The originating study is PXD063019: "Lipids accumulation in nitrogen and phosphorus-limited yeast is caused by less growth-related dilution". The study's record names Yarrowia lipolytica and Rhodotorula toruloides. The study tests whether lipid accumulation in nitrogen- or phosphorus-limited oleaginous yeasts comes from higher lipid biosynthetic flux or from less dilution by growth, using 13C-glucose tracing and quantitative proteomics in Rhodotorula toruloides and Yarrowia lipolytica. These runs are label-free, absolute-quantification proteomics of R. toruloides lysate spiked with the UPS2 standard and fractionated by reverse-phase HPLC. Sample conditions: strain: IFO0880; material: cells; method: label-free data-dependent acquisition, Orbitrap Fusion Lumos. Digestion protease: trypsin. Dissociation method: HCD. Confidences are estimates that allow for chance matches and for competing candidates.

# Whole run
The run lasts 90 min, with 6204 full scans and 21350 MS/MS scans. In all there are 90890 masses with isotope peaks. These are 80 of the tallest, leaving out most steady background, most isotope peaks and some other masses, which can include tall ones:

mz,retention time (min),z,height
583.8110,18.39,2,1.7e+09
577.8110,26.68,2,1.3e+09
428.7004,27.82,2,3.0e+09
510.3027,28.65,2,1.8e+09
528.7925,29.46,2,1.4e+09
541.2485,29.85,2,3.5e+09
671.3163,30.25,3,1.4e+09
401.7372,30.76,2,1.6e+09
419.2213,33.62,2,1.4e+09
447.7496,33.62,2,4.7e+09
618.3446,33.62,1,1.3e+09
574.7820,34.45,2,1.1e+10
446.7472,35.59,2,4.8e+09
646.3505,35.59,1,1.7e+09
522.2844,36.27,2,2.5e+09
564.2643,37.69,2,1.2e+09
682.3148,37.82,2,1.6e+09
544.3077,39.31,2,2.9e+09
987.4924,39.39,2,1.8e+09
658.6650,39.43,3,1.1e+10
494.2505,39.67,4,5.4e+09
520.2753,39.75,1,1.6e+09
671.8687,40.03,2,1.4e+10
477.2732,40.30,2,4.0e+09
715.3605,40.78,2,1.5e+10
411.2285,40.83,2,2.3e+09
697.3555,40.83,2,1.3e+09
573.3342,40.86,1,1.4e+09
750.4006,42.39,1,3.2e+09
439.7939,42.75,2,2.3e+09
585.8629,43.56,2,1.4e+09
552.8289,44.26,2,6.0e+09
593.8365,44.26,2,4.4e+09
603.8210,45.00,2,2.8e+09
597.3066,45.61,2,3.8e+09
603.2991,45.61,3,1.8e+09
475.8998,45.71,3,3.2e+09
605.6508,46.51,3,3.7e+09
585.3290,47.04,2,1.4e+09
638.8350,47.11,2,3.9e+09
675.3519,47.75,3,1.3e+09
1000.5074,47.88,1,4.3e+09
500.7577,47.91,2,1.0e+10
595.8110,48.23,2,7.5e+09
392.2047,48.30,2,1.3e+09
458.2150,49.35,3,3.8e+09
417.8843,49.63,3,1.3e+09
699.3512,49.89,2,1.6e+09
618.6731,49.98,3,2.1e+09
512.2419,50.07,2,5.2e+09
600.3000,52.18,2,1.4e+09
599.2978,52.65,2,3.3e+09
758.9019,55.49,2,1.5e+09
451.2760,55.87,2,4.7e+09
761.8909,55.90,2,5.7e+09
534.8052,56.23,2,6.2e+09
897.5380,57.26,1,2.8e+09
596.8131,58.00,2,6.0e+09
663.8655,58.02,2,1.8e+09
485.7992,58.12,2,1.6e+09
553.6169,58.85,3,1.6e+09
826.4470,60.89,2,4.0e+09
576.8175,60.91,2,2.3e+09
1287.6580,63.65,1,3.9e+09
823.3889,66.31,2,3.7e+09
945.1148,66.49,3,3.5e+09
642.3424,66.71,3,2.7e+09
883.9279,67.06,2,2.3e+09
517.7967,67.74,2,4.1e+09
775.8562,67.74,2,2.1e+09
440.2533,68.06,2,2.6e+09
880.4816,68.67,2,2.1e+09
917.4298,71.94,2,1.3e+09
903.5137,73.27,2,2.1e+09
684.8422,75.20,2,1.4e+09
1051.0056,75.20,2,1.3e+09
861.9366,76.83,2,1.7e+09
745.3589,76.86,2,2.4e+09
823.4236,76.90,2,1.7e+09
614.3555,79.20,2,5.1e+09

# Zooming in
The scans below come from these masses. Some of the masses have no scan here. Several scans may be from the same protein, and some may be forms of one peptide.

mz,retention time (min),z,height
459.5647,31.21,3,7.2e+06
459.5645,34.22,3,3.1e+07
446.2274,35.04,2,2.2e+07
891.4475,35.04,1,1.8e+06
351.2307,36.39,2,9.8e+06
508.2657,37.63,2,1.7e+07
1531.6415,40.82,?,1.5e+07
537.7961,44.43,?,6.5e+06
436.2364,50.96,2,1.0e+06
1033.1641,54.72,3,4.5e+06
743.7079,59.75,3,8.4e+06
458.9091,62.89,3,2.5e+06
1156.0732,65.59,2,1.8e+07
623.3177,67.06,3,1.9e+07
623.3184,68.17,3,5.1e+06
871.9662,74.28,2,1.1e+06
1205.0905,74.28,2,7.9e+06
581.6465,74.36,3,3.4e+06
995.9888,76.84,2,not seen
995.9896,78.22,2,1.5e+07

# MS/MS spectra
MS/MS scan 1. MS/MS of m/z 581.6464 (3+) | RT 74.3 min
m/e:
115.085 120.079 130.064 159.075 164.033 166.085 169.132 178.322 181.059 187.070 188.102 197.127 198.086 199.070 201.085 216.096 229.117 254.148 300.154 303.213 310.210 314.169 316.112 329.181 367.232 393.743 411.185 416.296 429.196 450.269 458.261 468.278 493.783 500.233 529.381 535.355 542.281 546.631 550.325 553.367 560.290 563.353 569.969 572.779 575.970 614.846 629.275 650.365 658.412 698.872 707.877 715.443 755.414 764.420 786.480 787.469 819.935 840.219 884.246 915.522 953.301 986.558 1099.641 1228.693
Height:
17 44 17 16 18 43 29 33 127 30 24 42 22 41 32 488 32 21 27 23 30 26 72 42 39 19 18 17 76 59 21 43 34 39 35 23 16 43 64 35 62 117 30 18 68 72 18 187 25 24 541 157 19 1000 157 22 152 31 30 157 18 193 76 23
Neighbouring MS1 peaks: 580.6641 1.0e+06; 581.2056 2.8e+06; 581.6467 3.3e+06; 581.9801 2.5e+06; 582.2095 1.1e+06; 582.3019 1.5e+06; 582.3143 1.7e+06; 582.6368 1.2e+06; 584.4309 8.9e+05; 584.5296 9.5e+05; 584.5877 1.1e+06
Putative peptide: SQIDAELAEAGELLRK
Confidence: 99%
Alternative assignments: nothing close
Source protein: UTP--glucose-1-phosphate uridylyltransferase (FGENESH: predicted gene_17.195, A0A0K3CVX1)
Explained peaks: y(14)^2 at 764.420; y(13)^2 at 707.877; b(2) at 216.096; y(9) at 986.558; y(12)^2 at 650.365; y(7) at 786.480; y(8) at 915.522; y(6) at 715.443; y(15)-NH3^2 at 819.935; y(10) at 1099.641; int IDAE at 429.196; int DAE at 316.112; y(11)^2 at 614.846; prec-NH3^3 at 575.970; y(10)^2 at 550.325; b(3) at 329.181; b(2)-NH3 at 199.070; y(4) at 529.381; y(9)^2 at 493.783; int AE at 201.085; int ID at 229.117; int DA at 187.070; int IDA at 300.154; int AEL at 314.169; y(13)-H2O^2 at 698.872; a(2) at 188.102; y(11) at 1228.693; y(2) at 303.213; b(2)-H2O at 198.086; y(8)^2 at 458.261; y(7)^2 at 393.743; y(14)-H2O^2 at 755.414; y(3) at 416.296; int DA-CO at 159.075

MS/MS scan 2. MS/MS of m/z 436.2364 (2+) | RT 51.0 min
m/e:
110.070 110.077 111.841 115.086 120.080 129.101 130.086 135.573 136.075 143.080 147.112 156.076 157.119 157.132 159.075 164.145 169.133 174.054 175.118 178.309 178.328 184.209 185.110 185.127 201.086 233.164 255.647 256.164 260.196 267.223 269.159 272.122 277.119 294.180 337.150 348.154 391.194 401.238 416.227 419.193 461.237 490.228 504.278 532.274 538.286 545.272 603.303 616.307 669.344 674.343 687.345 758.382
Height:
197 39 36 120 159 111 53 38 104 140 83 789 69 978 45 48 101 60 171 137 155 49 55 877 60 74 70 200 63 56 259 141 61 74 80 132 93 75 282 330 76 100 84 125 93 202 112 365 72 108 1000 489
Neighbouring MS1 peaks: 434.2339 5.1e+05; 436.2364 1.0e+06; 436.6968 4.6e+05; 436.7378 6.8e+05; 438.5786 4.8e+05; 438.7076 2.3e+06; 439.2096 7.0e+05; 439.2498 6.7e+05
Putative peptide: LAAAEFIH
Confidence: 99%
Alternative assignments: nothing close
Source protein: arginine--tRNA ligase (FGENESH: predicted gene_12.5, A0A0K3CJX9)
Explained peaks: y(6) at 687.345; a(2) at 157.132; b(2) at 185.127; y(1) at 156.076; y(7) at 758.382; y(5) at 616.307; int AAEF at 419.193; y(3) at 416.227; y(2) at 269.159; y(4) at 545.272; b(3) at 256.164; imm H at 110.070; imm F at 120.080; int AAE at 272.122; int AA at 143.080; int AEF at 348.154; int AA-CO at 115.086; b(6) at 603.303; int AEFI at 461.237; int EF at 277.119; int AE at 201.086

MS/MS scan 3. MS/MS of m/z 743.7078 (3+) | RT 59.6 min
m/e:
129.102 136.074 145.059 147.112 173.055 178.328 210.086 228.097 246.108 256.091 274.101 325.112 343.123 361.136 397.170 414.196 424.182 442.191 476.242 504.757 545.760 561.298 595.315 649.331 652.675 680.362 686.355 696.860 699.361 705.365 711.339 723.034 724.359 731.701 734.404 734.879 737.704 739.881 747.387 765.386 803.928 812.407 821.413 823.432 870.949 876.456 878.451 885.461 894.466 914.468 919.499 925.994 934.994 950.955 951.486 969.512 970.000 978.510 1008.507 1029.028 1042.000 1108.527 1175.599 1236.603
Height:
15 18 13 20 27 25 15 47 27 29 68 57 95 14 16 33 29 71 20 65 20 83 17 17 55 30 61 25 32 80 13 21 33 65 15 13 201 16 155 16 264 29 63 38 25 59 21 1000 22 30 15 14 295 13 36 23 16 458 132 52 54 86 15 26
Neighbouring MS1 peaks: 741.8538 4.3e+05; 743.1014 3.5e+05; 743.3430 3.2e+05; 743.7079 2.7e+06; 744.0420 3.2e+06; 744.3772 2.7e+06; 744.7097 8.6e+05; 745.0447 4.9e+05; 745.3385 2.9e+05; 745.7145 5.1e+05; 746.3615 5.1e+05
Putative peptide: DGTSVYITRDIGGAVERYEK
Confidence: 99%
Alternative assignments: nothing close
Source protein: arginine--tRNA ligase (FGENESH: predicted gene_12.5, A0A0K3CJX9)
Explained peaks: y(15)^2 at 885.461; y(17)^2 at 978.510; y(16)^2 at 934.994; y(14)^2 at 803.928; prec-H2O^3 at 737.704; y(13)^2 at 747.387; y(9) at 1008.507; b(4)-H2O at 343.123; b(10) at 1108.527; y(10)^2 at 561.298; y(19)^3 at 705.365; b(5)-H2O at 442.191; b(3) at 274.101; y(9)^2 at 504.757; y(18)^3 at 686.355; y(7)-H2O at 876.456; y(17)^3 at 652.675; b(19)^2 at 1042.000; y(18)^2 at 1029.028; y(6) at 823.432; y(8) at 951.486; y(5) at 724.359; b(3)-H2O at 256.091; a(3) at 246.108; b(2) at 173.055; y(11) at 1236.603; y(12)^2 at 696.860; y(17)-H2O^2 at 969.512; y(7) at 894.466; b(10)-H2O^2 at 545.760; y(8)^2 at 476.242; y(1) at 147.112; imm Y at 136.074; y(4) at 595.315; y(17)-NH3^2 at 970.000; y(1)-H2O at 129.102; y(16)-H2O^2 at 925.994; b(4) at 361.136; a(2) at 145.059

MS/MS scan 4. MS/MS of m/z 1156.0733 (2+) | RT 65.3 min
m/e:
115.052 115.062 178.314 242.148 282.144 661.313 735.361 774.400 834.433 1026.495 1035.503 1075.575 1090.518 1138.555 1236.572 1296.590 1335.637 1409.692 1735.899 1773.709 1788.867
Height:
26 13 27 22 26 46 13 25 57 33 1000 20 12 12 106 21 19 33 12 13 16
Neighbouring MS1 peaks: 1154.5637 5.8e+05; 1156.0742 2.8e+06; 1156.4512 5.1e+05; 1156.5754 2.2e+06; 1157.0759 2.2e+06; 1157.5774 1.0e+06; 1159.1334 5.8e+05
Putative peptide: IQPPSPEQVVPYSDLPESSNK
Confidence: 90%
Alternative assignments: nothing close
Source protein: UTP--glucose-1-phosphate uridylyltransferase (FGENESH: predicted gene_17.195, A0A0K3CVX1)
Explained peaks: y(19)^2 at 1035.503; y(11) at 1236.572; y(6) at 661.313; y(19)-H2O^2 at 1026.495; int PPS at 282.144; y(7) at 774.400; b(2) at 242.148; b(10) at 1075.575; y(12) at 1335.637; y(16) at 1788.867; y(20)-H2O^2 at 1090.518

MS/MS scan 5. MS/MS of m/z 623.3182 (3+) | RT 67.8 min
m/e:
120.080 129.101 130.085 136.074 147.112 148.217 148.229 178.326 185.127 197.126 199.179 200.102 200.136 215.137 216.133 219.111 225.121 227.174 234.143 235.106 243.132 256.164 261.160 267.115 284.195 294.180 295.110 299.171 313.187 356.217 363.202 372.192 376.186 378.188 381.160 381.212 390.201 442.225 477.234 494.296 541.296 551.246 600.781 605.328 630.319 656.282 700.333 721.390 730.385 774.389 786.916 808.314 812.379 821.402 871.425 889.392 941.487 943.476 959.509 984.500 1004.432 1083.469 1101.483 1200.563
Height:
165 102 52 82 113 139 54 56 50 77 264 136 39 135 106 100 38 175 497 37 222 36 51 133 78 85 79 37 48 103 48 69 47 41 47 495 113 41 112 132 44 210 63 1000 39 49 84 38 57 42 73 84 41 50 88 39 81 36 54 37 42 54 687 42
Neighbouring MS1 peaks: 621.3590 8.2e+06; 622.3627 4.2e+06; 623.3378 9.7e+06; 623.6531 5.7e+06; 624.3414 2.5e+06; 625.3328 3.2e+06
Putative peptide: LLEIAQVPN[+0.9840]DHVEDFK
Confidence: 98%
Alternative assignments: nothing close
Source protein: UTP--glucose-1-phosphate uridylyltransferase (FGENESH: predicted gene_17.195, A0A0K3CVX1)
Explained peaks: y(9) at 1101.483; a(2) at 199.179; y(9)^2 at 551.246; b(2) at 227.174; imm F at 120.080; y(1) at 147.112; b(3) at 356.217; y(1)-H2O at 129.101; y(2) at 294.180; y(12)^2 at 700.333; y(10)^2 at 600.781; b(13)^2 at 730.385; y(9)-H2O at 1083.469; y(1)-NH3 at 130.085; y(14)^2 at 821.402; int IAQ at 313.187; y(8) at 1004.432; y(6) at 774.389; y(10) at 1200.563; y(14)-H2O^2 at 812.379; y(7) at 889.392; int AQV at 299.171

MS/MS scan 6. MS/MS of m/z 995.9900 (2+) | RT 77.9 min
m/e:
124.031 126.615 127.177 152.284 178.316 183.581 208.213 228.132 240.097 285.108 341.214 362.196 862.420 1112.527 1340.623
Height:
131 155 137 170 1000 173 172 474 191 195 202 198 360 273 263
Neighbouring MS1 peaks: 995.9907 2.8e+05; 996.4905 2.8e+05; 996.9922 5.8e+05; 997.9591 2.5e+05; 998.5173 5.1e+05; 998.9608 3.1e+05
Putative peptide: LNIYFDLYSGESQVSQK
Confidence: 90%
Alternative assignments: nothing close
Source protein: arginine--tRNA ligase (FGENESH: predicted gene_12.5, A0A0K3CJX9)
Explained peaks: b(2) at 228.132; y(8) at 862.420; y(12) at 1340.623; b(3) at 341.214

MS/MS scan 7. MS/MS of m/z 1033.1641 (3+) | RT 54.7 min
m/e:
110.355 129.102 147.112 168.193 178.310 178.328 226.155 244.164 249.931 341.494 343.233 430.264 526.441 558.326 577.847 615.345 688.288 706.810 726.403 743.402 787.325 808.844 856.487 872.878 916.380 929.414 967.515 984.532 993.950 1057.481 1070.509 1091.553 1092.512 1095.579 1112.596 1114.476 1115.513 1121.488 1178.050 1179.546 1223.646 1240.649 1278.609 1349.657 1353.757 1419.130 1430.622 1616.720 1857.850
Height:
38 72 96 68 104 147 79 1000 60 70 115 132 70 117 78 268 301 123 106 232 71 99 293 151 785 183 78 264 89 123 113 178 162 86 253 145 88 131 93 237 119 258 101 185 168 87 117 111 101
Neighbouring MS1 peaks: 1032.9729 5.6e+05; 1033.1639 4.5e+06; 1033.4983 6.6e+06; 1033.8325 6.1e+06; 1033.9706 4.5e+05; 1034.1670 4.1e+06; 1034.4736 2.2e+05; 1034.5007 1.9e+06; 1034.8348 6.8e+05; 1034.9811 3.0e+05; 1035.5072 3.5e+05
Putative peptide: SGEREEPMPTGSTAGEQLQQQLQGGASVPK
Confidence: 99%
Alternative assignments: nothing close
Source protein: BY PROTMAP: gi|647401296|emb|CDR47433.1| RHTO0S14e03642g1_1 [Rhodosporidium toruloides] (FGENESH: predicted gene_2.649, A0A0K3C7E0)
Explained peaks: y(2) at 244.164; b(8) at 916.380; b(6) at 688.288; y(9) at 856.487; y(7) at 615.345; y(10) at 984.532; y(12) at 1240.649; y(11) at 1112.596; y(8) at 743.402; b(18)^2 at 929.414; y(22)^2 at 1091.553; y(13) at 1353.757; b(17)^2 at 872.878; b(10) at 1114.476; y(4) at 430.264; b(21)^2 at 1121.488; b(20)^2 at 1057.481; b(14)-H2O^2 at 706.810; y(12)-NH3 at 1223.646; y(6) at 558.326; b(14) at 1430.622; y(3) at 343.233; b(18) at 1857.850; b(16)^2 at 808.844; y(1) at 147.112; b(22)^2 at 1178.050; b(28)-NH3^2 at 1419.130; y(11)-NH3 at 1095.579; y(2)-H2O at 226.155; y(10)-NH3 at 967.515; y(1)-H2O at 129.102

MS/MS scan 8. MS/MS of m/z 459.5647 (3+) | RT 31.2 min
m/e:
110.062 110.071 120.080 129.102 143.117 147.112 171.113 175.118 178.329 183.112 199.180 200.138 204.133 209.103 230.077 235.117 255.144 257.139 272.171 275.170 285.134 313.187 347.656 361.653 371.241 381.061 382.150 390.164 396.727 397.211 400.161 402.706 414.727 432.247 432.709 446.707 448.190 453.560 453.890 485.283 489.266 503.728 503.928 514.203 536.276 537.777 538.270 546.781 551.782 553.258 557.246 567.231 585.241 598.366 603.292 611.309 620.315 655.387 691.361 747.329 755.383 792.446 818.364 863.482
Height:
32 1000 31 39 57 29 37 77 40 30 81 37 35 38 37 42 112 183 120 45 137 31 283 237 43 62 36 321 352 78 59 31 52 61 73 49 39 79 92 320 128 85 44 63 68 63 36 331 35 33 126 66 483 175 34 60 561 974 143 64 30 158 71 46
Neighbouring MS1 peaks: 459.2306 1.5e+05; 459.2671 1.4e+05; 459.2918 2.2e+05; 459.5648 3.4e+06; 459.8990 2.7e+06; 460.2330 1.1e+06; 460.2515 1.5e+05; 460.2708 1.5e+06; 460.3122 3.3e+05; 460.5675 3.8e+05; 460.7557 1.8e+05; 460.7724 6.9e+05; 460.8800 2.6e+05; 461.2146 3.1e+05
Putative peptide: HFN[+0.9840]NAHGINVPR
Confidence: 99%
Alternative assignments: nothing close
Source protein: UTP--glucose-1-phosphate uridylyltransferase (FGENESH: predicted gene_17.195, A0A0K3CVX1)
Explained peaks: imm H at 110.071; y(6) at 655.387; y(11)^2 at 620.315; b(5) at 585.241; y(7)^2 at 396.727; y(10)^2 at 546.781; b(7)^2 at 390.164; y(4) at 485.283; b(6)^2 at 361.653; a(2) at 257.139; y(5) at 598.366; y(7) at 792.446; b(2) at 285.134; y(9)^2 at 489.266; a(5) at 557.246; y(2) at 272.171; y(2)-NH3 at 255.144; prec-NH3^3 at 453.890; b(9)^2 at 503.728; prec-H2O^3 at 453.560; y(1) at 175.118; b(5)-H2O at 567.231; b(4) at 514.203; y(8)^2 at 432.247; b(3) at 400.161; int GI-CO at 143.117; b(8)^2 at 446.707; y(8) at 863.482; y(3) at 371.241; int AH at 209.103; int GI at 171.113; int N[+0.9840]N at 230.077; y(10)-NH3^2 at 538.270; b(3)-H2O at 382.150; b(10)^2 at 553.258; imm F at 120.080

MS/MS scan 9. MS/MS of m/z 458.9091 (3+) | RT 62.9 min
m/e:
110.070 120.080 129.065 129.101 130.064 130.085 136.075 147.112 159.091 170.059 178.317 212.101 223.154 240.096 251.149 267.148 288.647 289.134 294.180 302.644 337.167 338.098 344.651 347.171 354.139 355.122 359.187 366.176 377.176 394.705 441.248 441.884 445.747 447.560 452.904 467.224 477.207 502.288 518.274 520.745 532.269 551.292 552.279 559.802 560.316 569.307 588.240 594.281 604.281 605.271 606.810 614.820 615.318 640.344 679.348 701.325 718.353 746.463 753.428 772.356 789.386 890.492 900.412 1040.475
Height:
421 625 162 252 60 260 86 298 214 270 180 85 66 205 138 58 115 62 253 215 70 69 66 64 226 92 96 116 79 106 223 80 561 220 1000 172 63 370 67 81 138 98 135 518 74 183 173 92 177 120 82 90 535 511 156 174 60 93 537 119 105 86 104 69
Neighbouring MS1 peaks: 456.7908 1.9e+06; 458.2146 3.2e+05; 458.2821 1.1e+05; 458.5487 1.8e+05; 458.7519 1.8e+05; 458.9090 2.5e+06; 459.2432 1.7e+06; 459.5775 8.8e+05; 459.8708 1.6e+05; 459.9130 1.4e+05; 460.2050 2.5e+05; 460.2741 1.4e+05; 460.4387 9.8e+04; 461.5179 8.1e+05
Putative peptide: QQDLHLAQFFK
Confidence: 99%
Alternative assignments: nothing close
Source protein: arginine--tRNA ligase (FGENESH: predicted gene_12.5, A0A0K3CJX9)
Explained peaks: prec-H2O^3 at 452.904; imm F at 120.080; y(7)^2 at 445.747; y(6) at 753.428; y(10)-NH3^2 at 615.318; y(9)^2 at 559.802; y(5) at 640.344; imm H at 110.070; y(8)^2 at 502.288; y(1) at 147.112; y(1)-NH3 at 130.085; y(2) at 294.180; y(1)-H2O at 129.101; b(3)-H2O at 354.139; y(3) at 441.248; b(5)-H2O^2 at 302.644; b(2)-NH3 at 240.096; y(4) at 569.307; b(5)-H2O at 604.281; b(4)-H2O at 467.224; int LH at 251.149; b(9)-H2O^2 at 532.269; y(4)-NH3 at 552.279; b(5)-NH3 at 605.271; int DLH at 366.176; b(7)-H2O^2 at 394.705; b(7)-NH3 at 789.386; y(9)-NH3^2 at 551.292; b(6)-H2O^2 at 359.187; b(3)-NH3 at 355.122; y(7) at 890.492; int LH-CO at 223.154; int AQF at 347.171; b(6)-NH3 at 718.353

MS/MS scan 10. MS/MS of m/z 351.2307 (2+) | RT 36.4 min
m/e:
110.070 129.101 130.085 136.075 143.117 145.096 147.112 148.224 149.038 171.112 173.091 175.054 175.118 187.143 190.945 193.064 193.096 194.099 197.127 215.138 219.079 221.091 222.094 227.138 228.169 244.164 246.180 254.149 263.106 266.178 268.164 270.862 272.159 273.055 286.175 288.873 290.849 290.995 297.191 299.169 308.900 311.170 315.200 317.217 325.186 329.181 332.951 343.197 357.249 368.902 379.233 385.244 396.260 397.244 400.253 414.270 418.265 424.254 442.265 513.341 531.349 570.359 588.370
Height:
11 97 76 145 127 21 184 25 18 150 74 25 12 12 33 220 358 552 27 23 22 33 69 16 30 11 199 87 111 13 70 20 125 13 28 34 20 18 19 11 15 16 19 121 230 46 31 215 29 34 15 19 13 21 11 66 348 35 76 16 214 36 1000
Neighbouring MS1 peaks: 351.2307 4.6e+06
Putative peptide: LGITAVK
Confidence: 95%
Alternative assignments: nothing close
Source protein: arginine--tRNA ligase (FGENESH: predicted gene_12.5, A0A0K3CJX9)
Explained peaks: y(6) at 588.370; y(4) at 418.265; int GITA at 343.197; y(5) at 531.349; y(2) at 246.180; y(1) at 147.112; b(2) at 171.112; a(2) at 143.117; int GIT at 272.159; y(3) at 317.217; y(1)-H2O at 129.101; int GIT-H2O at 254.149; y(1)-NH3 at 130.085; int TA at 173.091; y(6)-H2O at 570.359; y(2)-H2O at 228.169; a(4) at 357.249; y(6)-NH3^2 at 286.175; int IT-H2O at 197.127; int IT at 215.138; int TA-CO at 145.096; b(4) at 385.244; y(5)-H2O at 513.341; y(5)^2 at 266.178; int IT-CO at 187.143; y(4)-H2O at 400.253

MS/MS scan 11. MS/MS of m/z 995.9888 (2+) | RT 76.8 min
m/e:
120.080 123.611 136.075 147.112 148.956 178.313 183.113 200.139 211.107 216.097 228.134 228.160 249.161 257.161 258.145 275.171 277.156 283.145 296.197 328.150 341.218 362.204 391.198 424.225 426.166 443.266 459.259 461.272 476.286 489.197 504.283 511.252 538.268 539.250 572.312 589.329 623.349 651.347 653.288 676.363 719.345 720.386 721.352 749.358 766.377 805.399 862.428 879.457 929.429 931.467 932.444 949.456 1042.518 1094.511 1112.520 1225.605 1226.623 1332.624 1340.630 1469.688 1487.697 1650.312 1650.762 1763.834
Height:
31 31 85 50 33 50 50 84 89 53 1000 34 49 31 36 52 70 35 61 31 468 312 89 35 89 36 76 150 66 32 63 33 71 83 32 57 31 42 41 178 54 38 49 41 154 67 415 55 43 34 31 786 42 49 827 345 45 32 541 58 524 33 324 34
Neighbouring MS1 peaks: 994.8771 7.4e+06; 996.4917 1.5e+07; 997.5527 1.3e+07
Same precursor as scan 6. Recurring here: that scan's b(2), b(3), y(8) and y(12).
Putative peptide: LNIYFDLYSGESQVSQK
Confidence: 99%
Alternative assignments: nothing close
Source protein: arginine--tRNA ligase (FGENESH: predicted gene_12.5, A0A0K3CJX9)
Explained peaks: b(2) at 228.134; y(10) at 1112.520; y(9) at 949.456; y(12) at 1340.630; y(13) at 1487.697; b(3) at 341.218; y(8) at 862.428; y(11) at 1225.605; y(14) at 1650.762; y(3) at 362.204; y(6) at 676.363; b(6) at 766.377; y(4) at 461.272; b(2)-NH3 at 211.107; int YFD at 426.166; int NIY at 391.198; imm Y at 136.075; a(2) at 200.139; int IYFD at 539.250; int NIYF at 538.268; int IY at 277.156; y(7) at 805.399; a(4) at 476.286; b(4) at 504.283; y(13)-H2O at 1469.688; y(5) at 589.329; b(7) at 879.457; int SQ at 216.097; y(2) at 275.171; y(1) at 147.112; int IY-CO at 249.161; y(10)-H2O at 1094.511; b(5) at 651.347; b(8) at 1042.518; b(6)-NH3 at 749.358; y(2)-NH3 at 258.145; y(4)-H2O at 443.266; int IYF at 424.225; y(15) at 1763.834; imm F at 120.080; y(2)-H2O at 257.161

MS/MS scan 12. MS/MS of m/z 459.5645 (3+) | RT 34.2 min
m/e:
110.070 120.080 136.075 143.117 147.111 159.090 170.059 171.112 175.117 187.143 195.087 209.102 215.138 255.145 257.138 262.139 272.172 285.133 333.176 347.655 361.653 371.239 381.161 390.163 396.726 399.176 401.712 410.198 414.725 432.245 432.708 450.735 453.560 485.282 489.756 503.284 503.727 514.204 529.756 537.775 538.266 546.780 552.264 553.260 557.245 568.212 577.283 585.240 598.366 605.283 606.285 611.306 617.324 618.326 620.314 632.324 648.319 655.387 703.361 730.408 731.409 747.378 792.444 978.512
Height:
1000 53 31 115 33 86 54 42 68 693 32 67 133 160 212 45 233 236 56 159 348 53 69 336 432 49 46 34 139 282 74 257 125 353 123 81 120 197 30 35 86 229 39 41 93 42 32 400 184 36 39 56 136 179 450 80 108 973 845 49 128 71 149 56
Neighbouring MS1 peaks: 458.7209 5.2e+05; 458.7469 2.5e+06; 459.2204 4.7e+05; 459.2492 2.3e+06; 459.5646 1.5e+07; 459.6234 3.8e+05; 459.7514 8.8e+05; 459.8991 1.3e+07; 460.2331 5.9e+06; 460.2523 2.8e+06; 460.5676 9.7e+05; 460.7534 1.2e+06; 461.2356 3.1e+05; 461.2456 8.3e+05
Same precursor as scan 8, but 3 min later. A modification may sit on another residue here, which would move the fragments between the two sites. The peaks in common include that scan's y(4), y(5), y(6), y(7), y(7)^2, y(8)^2, y(10)^2 and y(11)^2.
Putative peptide: HFNN[+0.9840]AHGINVPR
Confidence: 99%
Alternative assignments: nothing close
Source protein: UTP--glucose-1-phosphate uridylyltransferase (FGENESH: predicted gene_17.195, A0A0K3CVX1)
Explained peaks: imm H at 110.070; y(6) at 655.387; y(11)^2 at 620.314; y(7)^2 at 396.726; b(5) at 585.240; y(4) at 485.282; b(6)^2 at 361.653; b(7)^2 at 390.163; y(8)^2 at 432.245; b(2) at 285.133; y(2) at 272.172; y(10)^2 at 546.780; a(2) at 257.138; b(4) at 514.204; y(5) at 598.366; y(2)-NH3 at 255.145; y(7) at 792.444; prec-H2O^3 at 453.560; y(9)^2 at 489.756; b(9)^2 at 503.727; int GI-CO at 143.117; a(5) at 557.245; y(10)-NH3^2 at 538.266; b(3)-H2O at 381.161; y(1) at 175.117; int AH at 209.102; y(9) at 978.512; imm F at 120.080; y(3) at 371.239; b(3) at 399.176; b(5)-NH3 at 568.212; int GI at 171.112; b(10)^2 at 553.260; int HG at 195.087

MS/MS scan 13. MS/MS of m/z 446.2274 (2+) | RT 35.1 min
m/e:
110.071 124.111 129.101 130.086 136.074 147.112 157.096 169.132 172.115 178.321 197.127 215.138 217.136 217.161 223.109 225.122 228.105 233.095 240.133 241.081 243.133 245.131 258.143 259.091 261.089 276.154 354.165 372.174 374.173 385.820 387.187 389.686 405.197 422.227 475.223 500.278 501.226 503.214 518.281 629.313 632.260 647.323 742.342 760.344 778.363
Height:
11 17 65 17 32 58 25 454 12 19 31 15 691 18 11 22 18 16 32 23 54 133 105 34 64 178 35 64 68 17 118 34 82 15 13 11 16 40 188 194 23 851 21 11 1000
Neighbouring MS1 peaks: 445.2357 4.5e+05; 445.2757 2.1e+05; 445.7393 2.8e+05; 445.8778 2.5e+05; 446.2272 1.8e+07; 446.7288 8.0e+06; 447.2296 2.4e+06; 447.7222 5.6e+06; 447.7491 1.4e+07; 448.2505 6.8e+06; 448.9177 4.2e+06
Putative peptide: IMELEEK
Confidence: 99%
Alternative assignments: nothing close
Source protein: Ubiquitin carboxyl-terminal hydrolase (FGENESH: predicted gene_4.117, A0A0K3CD58)
Explained peaks: y(6) at 778.363; y(5) at 647.323; a(2) at 217.136; y(5)-H2O at 629.313; y(4) at 518.281; y(2) at 276.154; b(2) at 245.131; y(3)-H2O at 387.187; y(2)-H2O at 258.143; y(3) at 405.197; b(3) at 374.173; y(1)-H2O at 129.101; int ME at 261.089; int ELE at 372.174; y(1) at 147.112; int EL at 243.133; int MELE at 503.214; int ELE-H2O at 354.165; y(6)^2 at 389.686; int EE at 259.091; int EE-H2O at 241.081; int EL-H2O at 225.122; y(1)-NH3 at 130.086; int ME-CO at 233.095; int EL-CO at 215.138; y(6)-H2O at 760.344

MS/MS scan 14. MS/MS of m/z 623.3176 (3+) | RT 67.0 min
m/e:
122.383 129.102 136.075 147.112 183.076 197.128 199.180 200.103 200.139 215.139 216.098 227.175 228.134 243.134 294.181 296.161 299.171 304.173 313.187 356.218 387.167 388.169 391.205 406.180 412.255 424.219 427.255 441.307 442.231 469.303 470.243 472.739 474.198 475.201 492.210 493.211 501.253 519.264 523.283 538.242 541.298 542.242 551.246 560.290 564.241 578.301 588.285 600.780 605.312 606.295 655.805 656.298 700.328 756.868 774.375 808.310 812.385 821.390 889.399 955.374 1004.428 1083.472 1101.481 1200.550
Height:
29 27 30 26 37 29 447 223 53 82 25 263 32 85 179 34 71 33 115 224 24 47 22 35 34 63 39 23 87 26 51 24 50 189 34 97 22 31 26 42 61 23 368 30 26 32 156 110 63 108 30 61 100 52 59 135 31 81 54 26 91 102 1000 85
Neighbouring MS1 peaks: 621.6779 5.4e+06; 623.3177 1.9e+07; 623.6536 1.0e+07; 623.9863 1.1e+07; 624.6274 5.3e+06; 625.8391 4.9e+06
Same precursor as scan 5. The peaks in common include that scan's y(7), y(8), y(9), y(9)^2, y(10), y(10)^2, y(12)^2 and y(14)^2.
Putative peptide: LLEIAQVPN[+0.9840]DHVEDFK
Confidence: 99%
Alternative assignments: nothing close
Source protein: UTP--glucose-1-phosphate uridylyltransferase (FGENESH: predicted gene_17.195, A0A0K3CVX1)
Explained peaks: y(9) at 1101.481; a(2) at 199.180; y(9)^2 at 551.246; b(2) at 227.175; b(3) at 356.218; int AQ at 200.103; y(2) at 294.181; int IAQ at 313.187; y(10)^2 at 600.780; y(9)-H2O at 1083.472; y(12)^2 at 700.328; y(8) at 1004.428; int EIAQ at 442.231; int LE at 243.134; y(10) at 1200.550; int LE-CO at 215.139; y(14)^2 at 821.390; int AQV at 299.171; y(11)-NH3^2 at 656.298; y(6) at 774.375; y(7) at 889.399; int QV-CO at 200.139; y(13)^2 at 756.868; int LEIA at 427.255; int IAQV at 412.255; int QV at 228.134; y(14)-H2O^2 at 812.385; y(11)-H2O^2 at 655.805; int VP at 197.128; y(1)-H2O at 129.102; int PN[+0.9840]DHV at 564.241; y(1) at 147.112; b(4) at 469.303; a(4) at 441.307; y(9)-H2O^2 at 542.242

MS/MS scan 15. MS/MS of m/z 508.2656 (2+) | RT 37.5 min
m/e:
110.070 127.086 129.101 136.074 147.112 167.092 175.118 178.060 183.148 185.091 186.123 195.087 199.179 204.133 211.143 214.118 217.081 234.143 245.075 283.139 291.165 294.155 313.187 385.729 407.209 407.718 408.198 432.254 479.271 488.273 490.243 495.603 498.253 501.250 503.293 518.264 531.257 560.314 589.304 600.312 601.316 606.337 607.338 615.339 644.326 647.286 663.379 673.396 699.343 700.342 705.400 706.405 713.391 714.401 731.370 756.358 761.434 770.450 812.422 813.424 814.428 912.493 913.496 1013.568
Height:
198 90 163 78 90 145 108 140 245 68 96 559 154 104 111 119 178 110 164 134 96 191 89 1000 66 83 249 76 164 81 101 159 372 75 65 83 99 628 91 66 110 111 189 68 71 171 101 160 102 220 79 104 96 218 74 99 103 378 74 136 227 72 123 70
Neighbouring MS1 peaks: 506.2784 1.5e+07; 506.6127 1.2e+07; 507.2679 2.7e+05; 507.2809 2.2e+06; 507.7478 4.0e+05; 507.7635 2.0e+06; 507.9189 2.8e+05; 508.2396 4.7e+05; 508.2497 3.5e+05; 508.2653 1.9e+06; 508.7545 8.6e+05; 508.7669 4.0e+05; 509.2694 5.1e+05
Putative peptide: DEPLGASGLR isolated at M+1
Confidence: 50%
Alternative assignments: DEPIGASGLR isolated at M+1 (50%)
The sequence fits with Ile and with Leu.
Source protein: BY PROTMAP: gi|647401296|emb|CDR47433.1| RHTO0S14e03642g1_1 [Rhodosporidium toruloides] (FGENESH: predicted gene_2.649, A0A0K3C7E0)
Explained peaks under the best match: y(8)^2 at 385.729; y(6) at 560.314; y(8) at 770.450; a(2) at 217.081; b(2) at 245.075; y(7) at 673.396; y(1) at 175.118; y(4) at 432.254; y(5) at 503.293

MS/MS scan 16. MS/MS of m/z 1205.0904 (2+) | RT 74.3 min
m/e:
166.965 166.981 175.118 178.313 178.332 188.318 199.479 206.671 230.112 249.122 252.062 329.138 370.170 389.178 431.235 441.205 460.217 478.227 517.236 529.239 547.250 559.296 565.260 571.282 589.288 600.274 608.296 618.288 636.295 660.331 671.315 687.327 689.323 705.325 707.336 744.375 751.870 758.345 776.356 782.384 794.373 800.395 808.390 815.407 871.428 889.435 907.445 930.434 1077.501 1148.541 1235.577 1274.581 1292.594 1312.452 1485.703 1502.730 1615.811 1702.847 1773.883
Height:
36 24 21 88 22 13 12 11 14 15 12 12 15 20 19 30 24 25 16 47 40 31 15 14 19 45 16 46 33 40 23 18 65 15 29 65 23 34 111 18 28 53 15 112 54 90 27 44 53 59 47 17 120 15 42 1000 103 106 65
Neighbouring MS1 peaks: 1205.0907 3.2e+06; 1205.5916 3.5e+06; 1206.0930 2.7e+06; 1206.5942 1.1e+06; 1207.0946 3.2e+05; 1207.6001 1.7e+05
Putative peptide: TFSAASAASLPLGSAFDAGQQQQR
Confidence: 99%
Alternative assignments: nothing close
Source protein: BY PROTMAP: gi|647401296|emb|CDR47433.1| RHTO0S14e03642g1_1 [Rhodosporidium toruloides] (FGENESH: predicted gene_2.649, A0A0K3C7E0)
Explained peaks: y(14) at 1502.730; y(12) at 1292.594; y(7) at 815.407; b(9)-H2O at 776.356; y(16) at 1702.847; y(15) at 1615.811; b(10)-H2O at 889.435; b(8)-H2O at 689.323; y(6) at 744.375; y(17) at 1773.883; y(10) at 1148.541; y(9) at 1077.501; y(11) at 1235.577; b(7)-H2O at 618.288; y(8) at 930.434; y(14)-NH3 at 1485.703; b(6)-H2O at 547.250; b(7) at 636.295; y(4) at 559.296; b(8) at 707.336; b(9) at 794.373; b(10) at 907.445; b(5) at 478.227; b(5)-H2O at 460.217; y(14)^2 at 751.870; y(1) at 175.118; b(4)-H2O at 389.178; y(3) at 431.235; y(12)-H2O at 1274.581; b(2) at 249.122; b(6) at 565.260; int SAA at 230.112

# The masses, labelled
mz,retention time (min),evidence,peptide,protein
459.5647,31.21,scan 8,HFN[+0.9840]NAHGINVPR,UTP--glucose-1-phosphate uridylyltransferase (A0A0K3CVX1)
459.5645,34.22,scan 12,HFNN[+0.9840]AHGINVPR,UTP--glucose-1-phosphate uridylyltransferase (A0A0K3CVX1)
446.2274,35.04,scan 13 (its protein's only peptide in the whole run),IMELEEK,Ubiquitin carboxyl-terminal hydrolase (A0A0K3CD58) (rests on one peptide)
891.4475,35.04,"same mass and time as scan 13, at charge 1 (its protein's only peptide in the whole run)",IMELEEK,Ubiquitin carboxyl-terminal hydrolase (A0A0K3CD58) (rests on one peptide)
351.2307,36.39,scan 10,LGITAVK,arginine--tRNA ligase (A0A0K3CJX9)
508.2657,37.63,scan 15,DEPLGASGLR isolated at M+1 (I or L uncertain),BY PROTMAP: gi|647401296|emb|CDR47433.1| RHTO0S14e03642g1_1 [Rhodosporidium toruloides] (A0A0K3C7E0)
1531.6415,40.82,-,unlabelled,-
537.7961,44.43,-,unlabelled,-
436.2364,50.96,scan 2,LAAAEFIH,arginine--tRNA ligase (A0A0K3CJX9)
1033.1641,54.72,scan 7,SGEREEPMPTGSTAGEQLQQQLQGGASVPK,BY PROTMAP: gi|647401296|emb|CDR47433.1| RHTO0S14e03642g1_1 [Rhodosporidium toruloides] (A0A0K3C7E0)
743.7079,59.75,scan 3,DGTSVYITRDIGGAVERYEK,arginine--tRNA ligase (A0A0K3CJX9)
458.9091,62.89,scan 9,QQDLHLAQFFK,arginine--tRNA ligase (A0A0K3CJX9)
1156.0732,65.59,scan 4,IQPPSPEQVVPYSDLPESSNK,UTP--glucose-1-phosphate uridylyltransferase (A0A0K3CVX1)
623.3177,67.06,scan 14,LLEIAQVPN[+0.9840]DHVEDFK,UTP--glucose-1-phosphate uridylyltransferase (A0A0K3CVX1)
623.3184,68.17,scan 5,LLEIAQVPN[+0.9840]DHVEDFK,UTP--glucose-1-phosphate uridylyltransferase (A0A0K3CVX1)
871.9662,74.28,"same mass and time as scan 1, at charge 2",SQIDAELAEAGELLRK,UTP--glucose-1-phosphate uridylyltransferase (A0A0K3CVX1)
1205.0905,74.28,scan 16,TFSAASAASLPLGSAFDAGQQQQR,BY PROTMAP: gi|647401296|emb|CDR47433.1| RHTO0S14e03642g1_1 [Rhodosporidium toruloides] (A0A0K3C7E0)
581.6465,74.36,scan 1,SQIDAELAEAGELLRK,UTP--glucose-1-phosphate uridylyltransferase (A0A0K3CVX1)
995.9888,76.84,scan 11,LNIYFDLYSGESQVSQK,arginine--tRNA ligase (A0A0K3CJX9)
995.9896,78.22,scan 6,LNIYFDLYSGESQVSQK,arginine--tRNA ligase (A0A0K3CJX9)

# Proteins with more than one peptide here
- Scans 1, 4, 5, 8, 12 and 14: 4 peptides of UTP--glucose-1-phosphate uridylyltransferase (FGENESH: predicted gene_17.195, A0A0K3CVX1). These scans cover residues 76-96, 292-307, 366-377 and 873-888 of its 1046 residues.
- Scans 2, 3, 6, 9, 10 and 11: 5 peptides of arginine--tRNA ligase (FGENESH: predicted gene_12.5, A0A0K3CJX9). These scans cover residues 31-38, 309-325, 365-384, 397-407 and 476-482 of its 635 residues.
- Scans 7, 15 and 16: 3 peptides of BY PROTMAP: gi|647401296|emb|CDR47433.1| RHTO0S14e03642g1_1 [Rhodosporidium toruloides] (FGENESH: predicted gene_2.649, A0A0K3C7E0). These scans cover residues 207-216, 326-355 and 359-382 of its 1267 residues.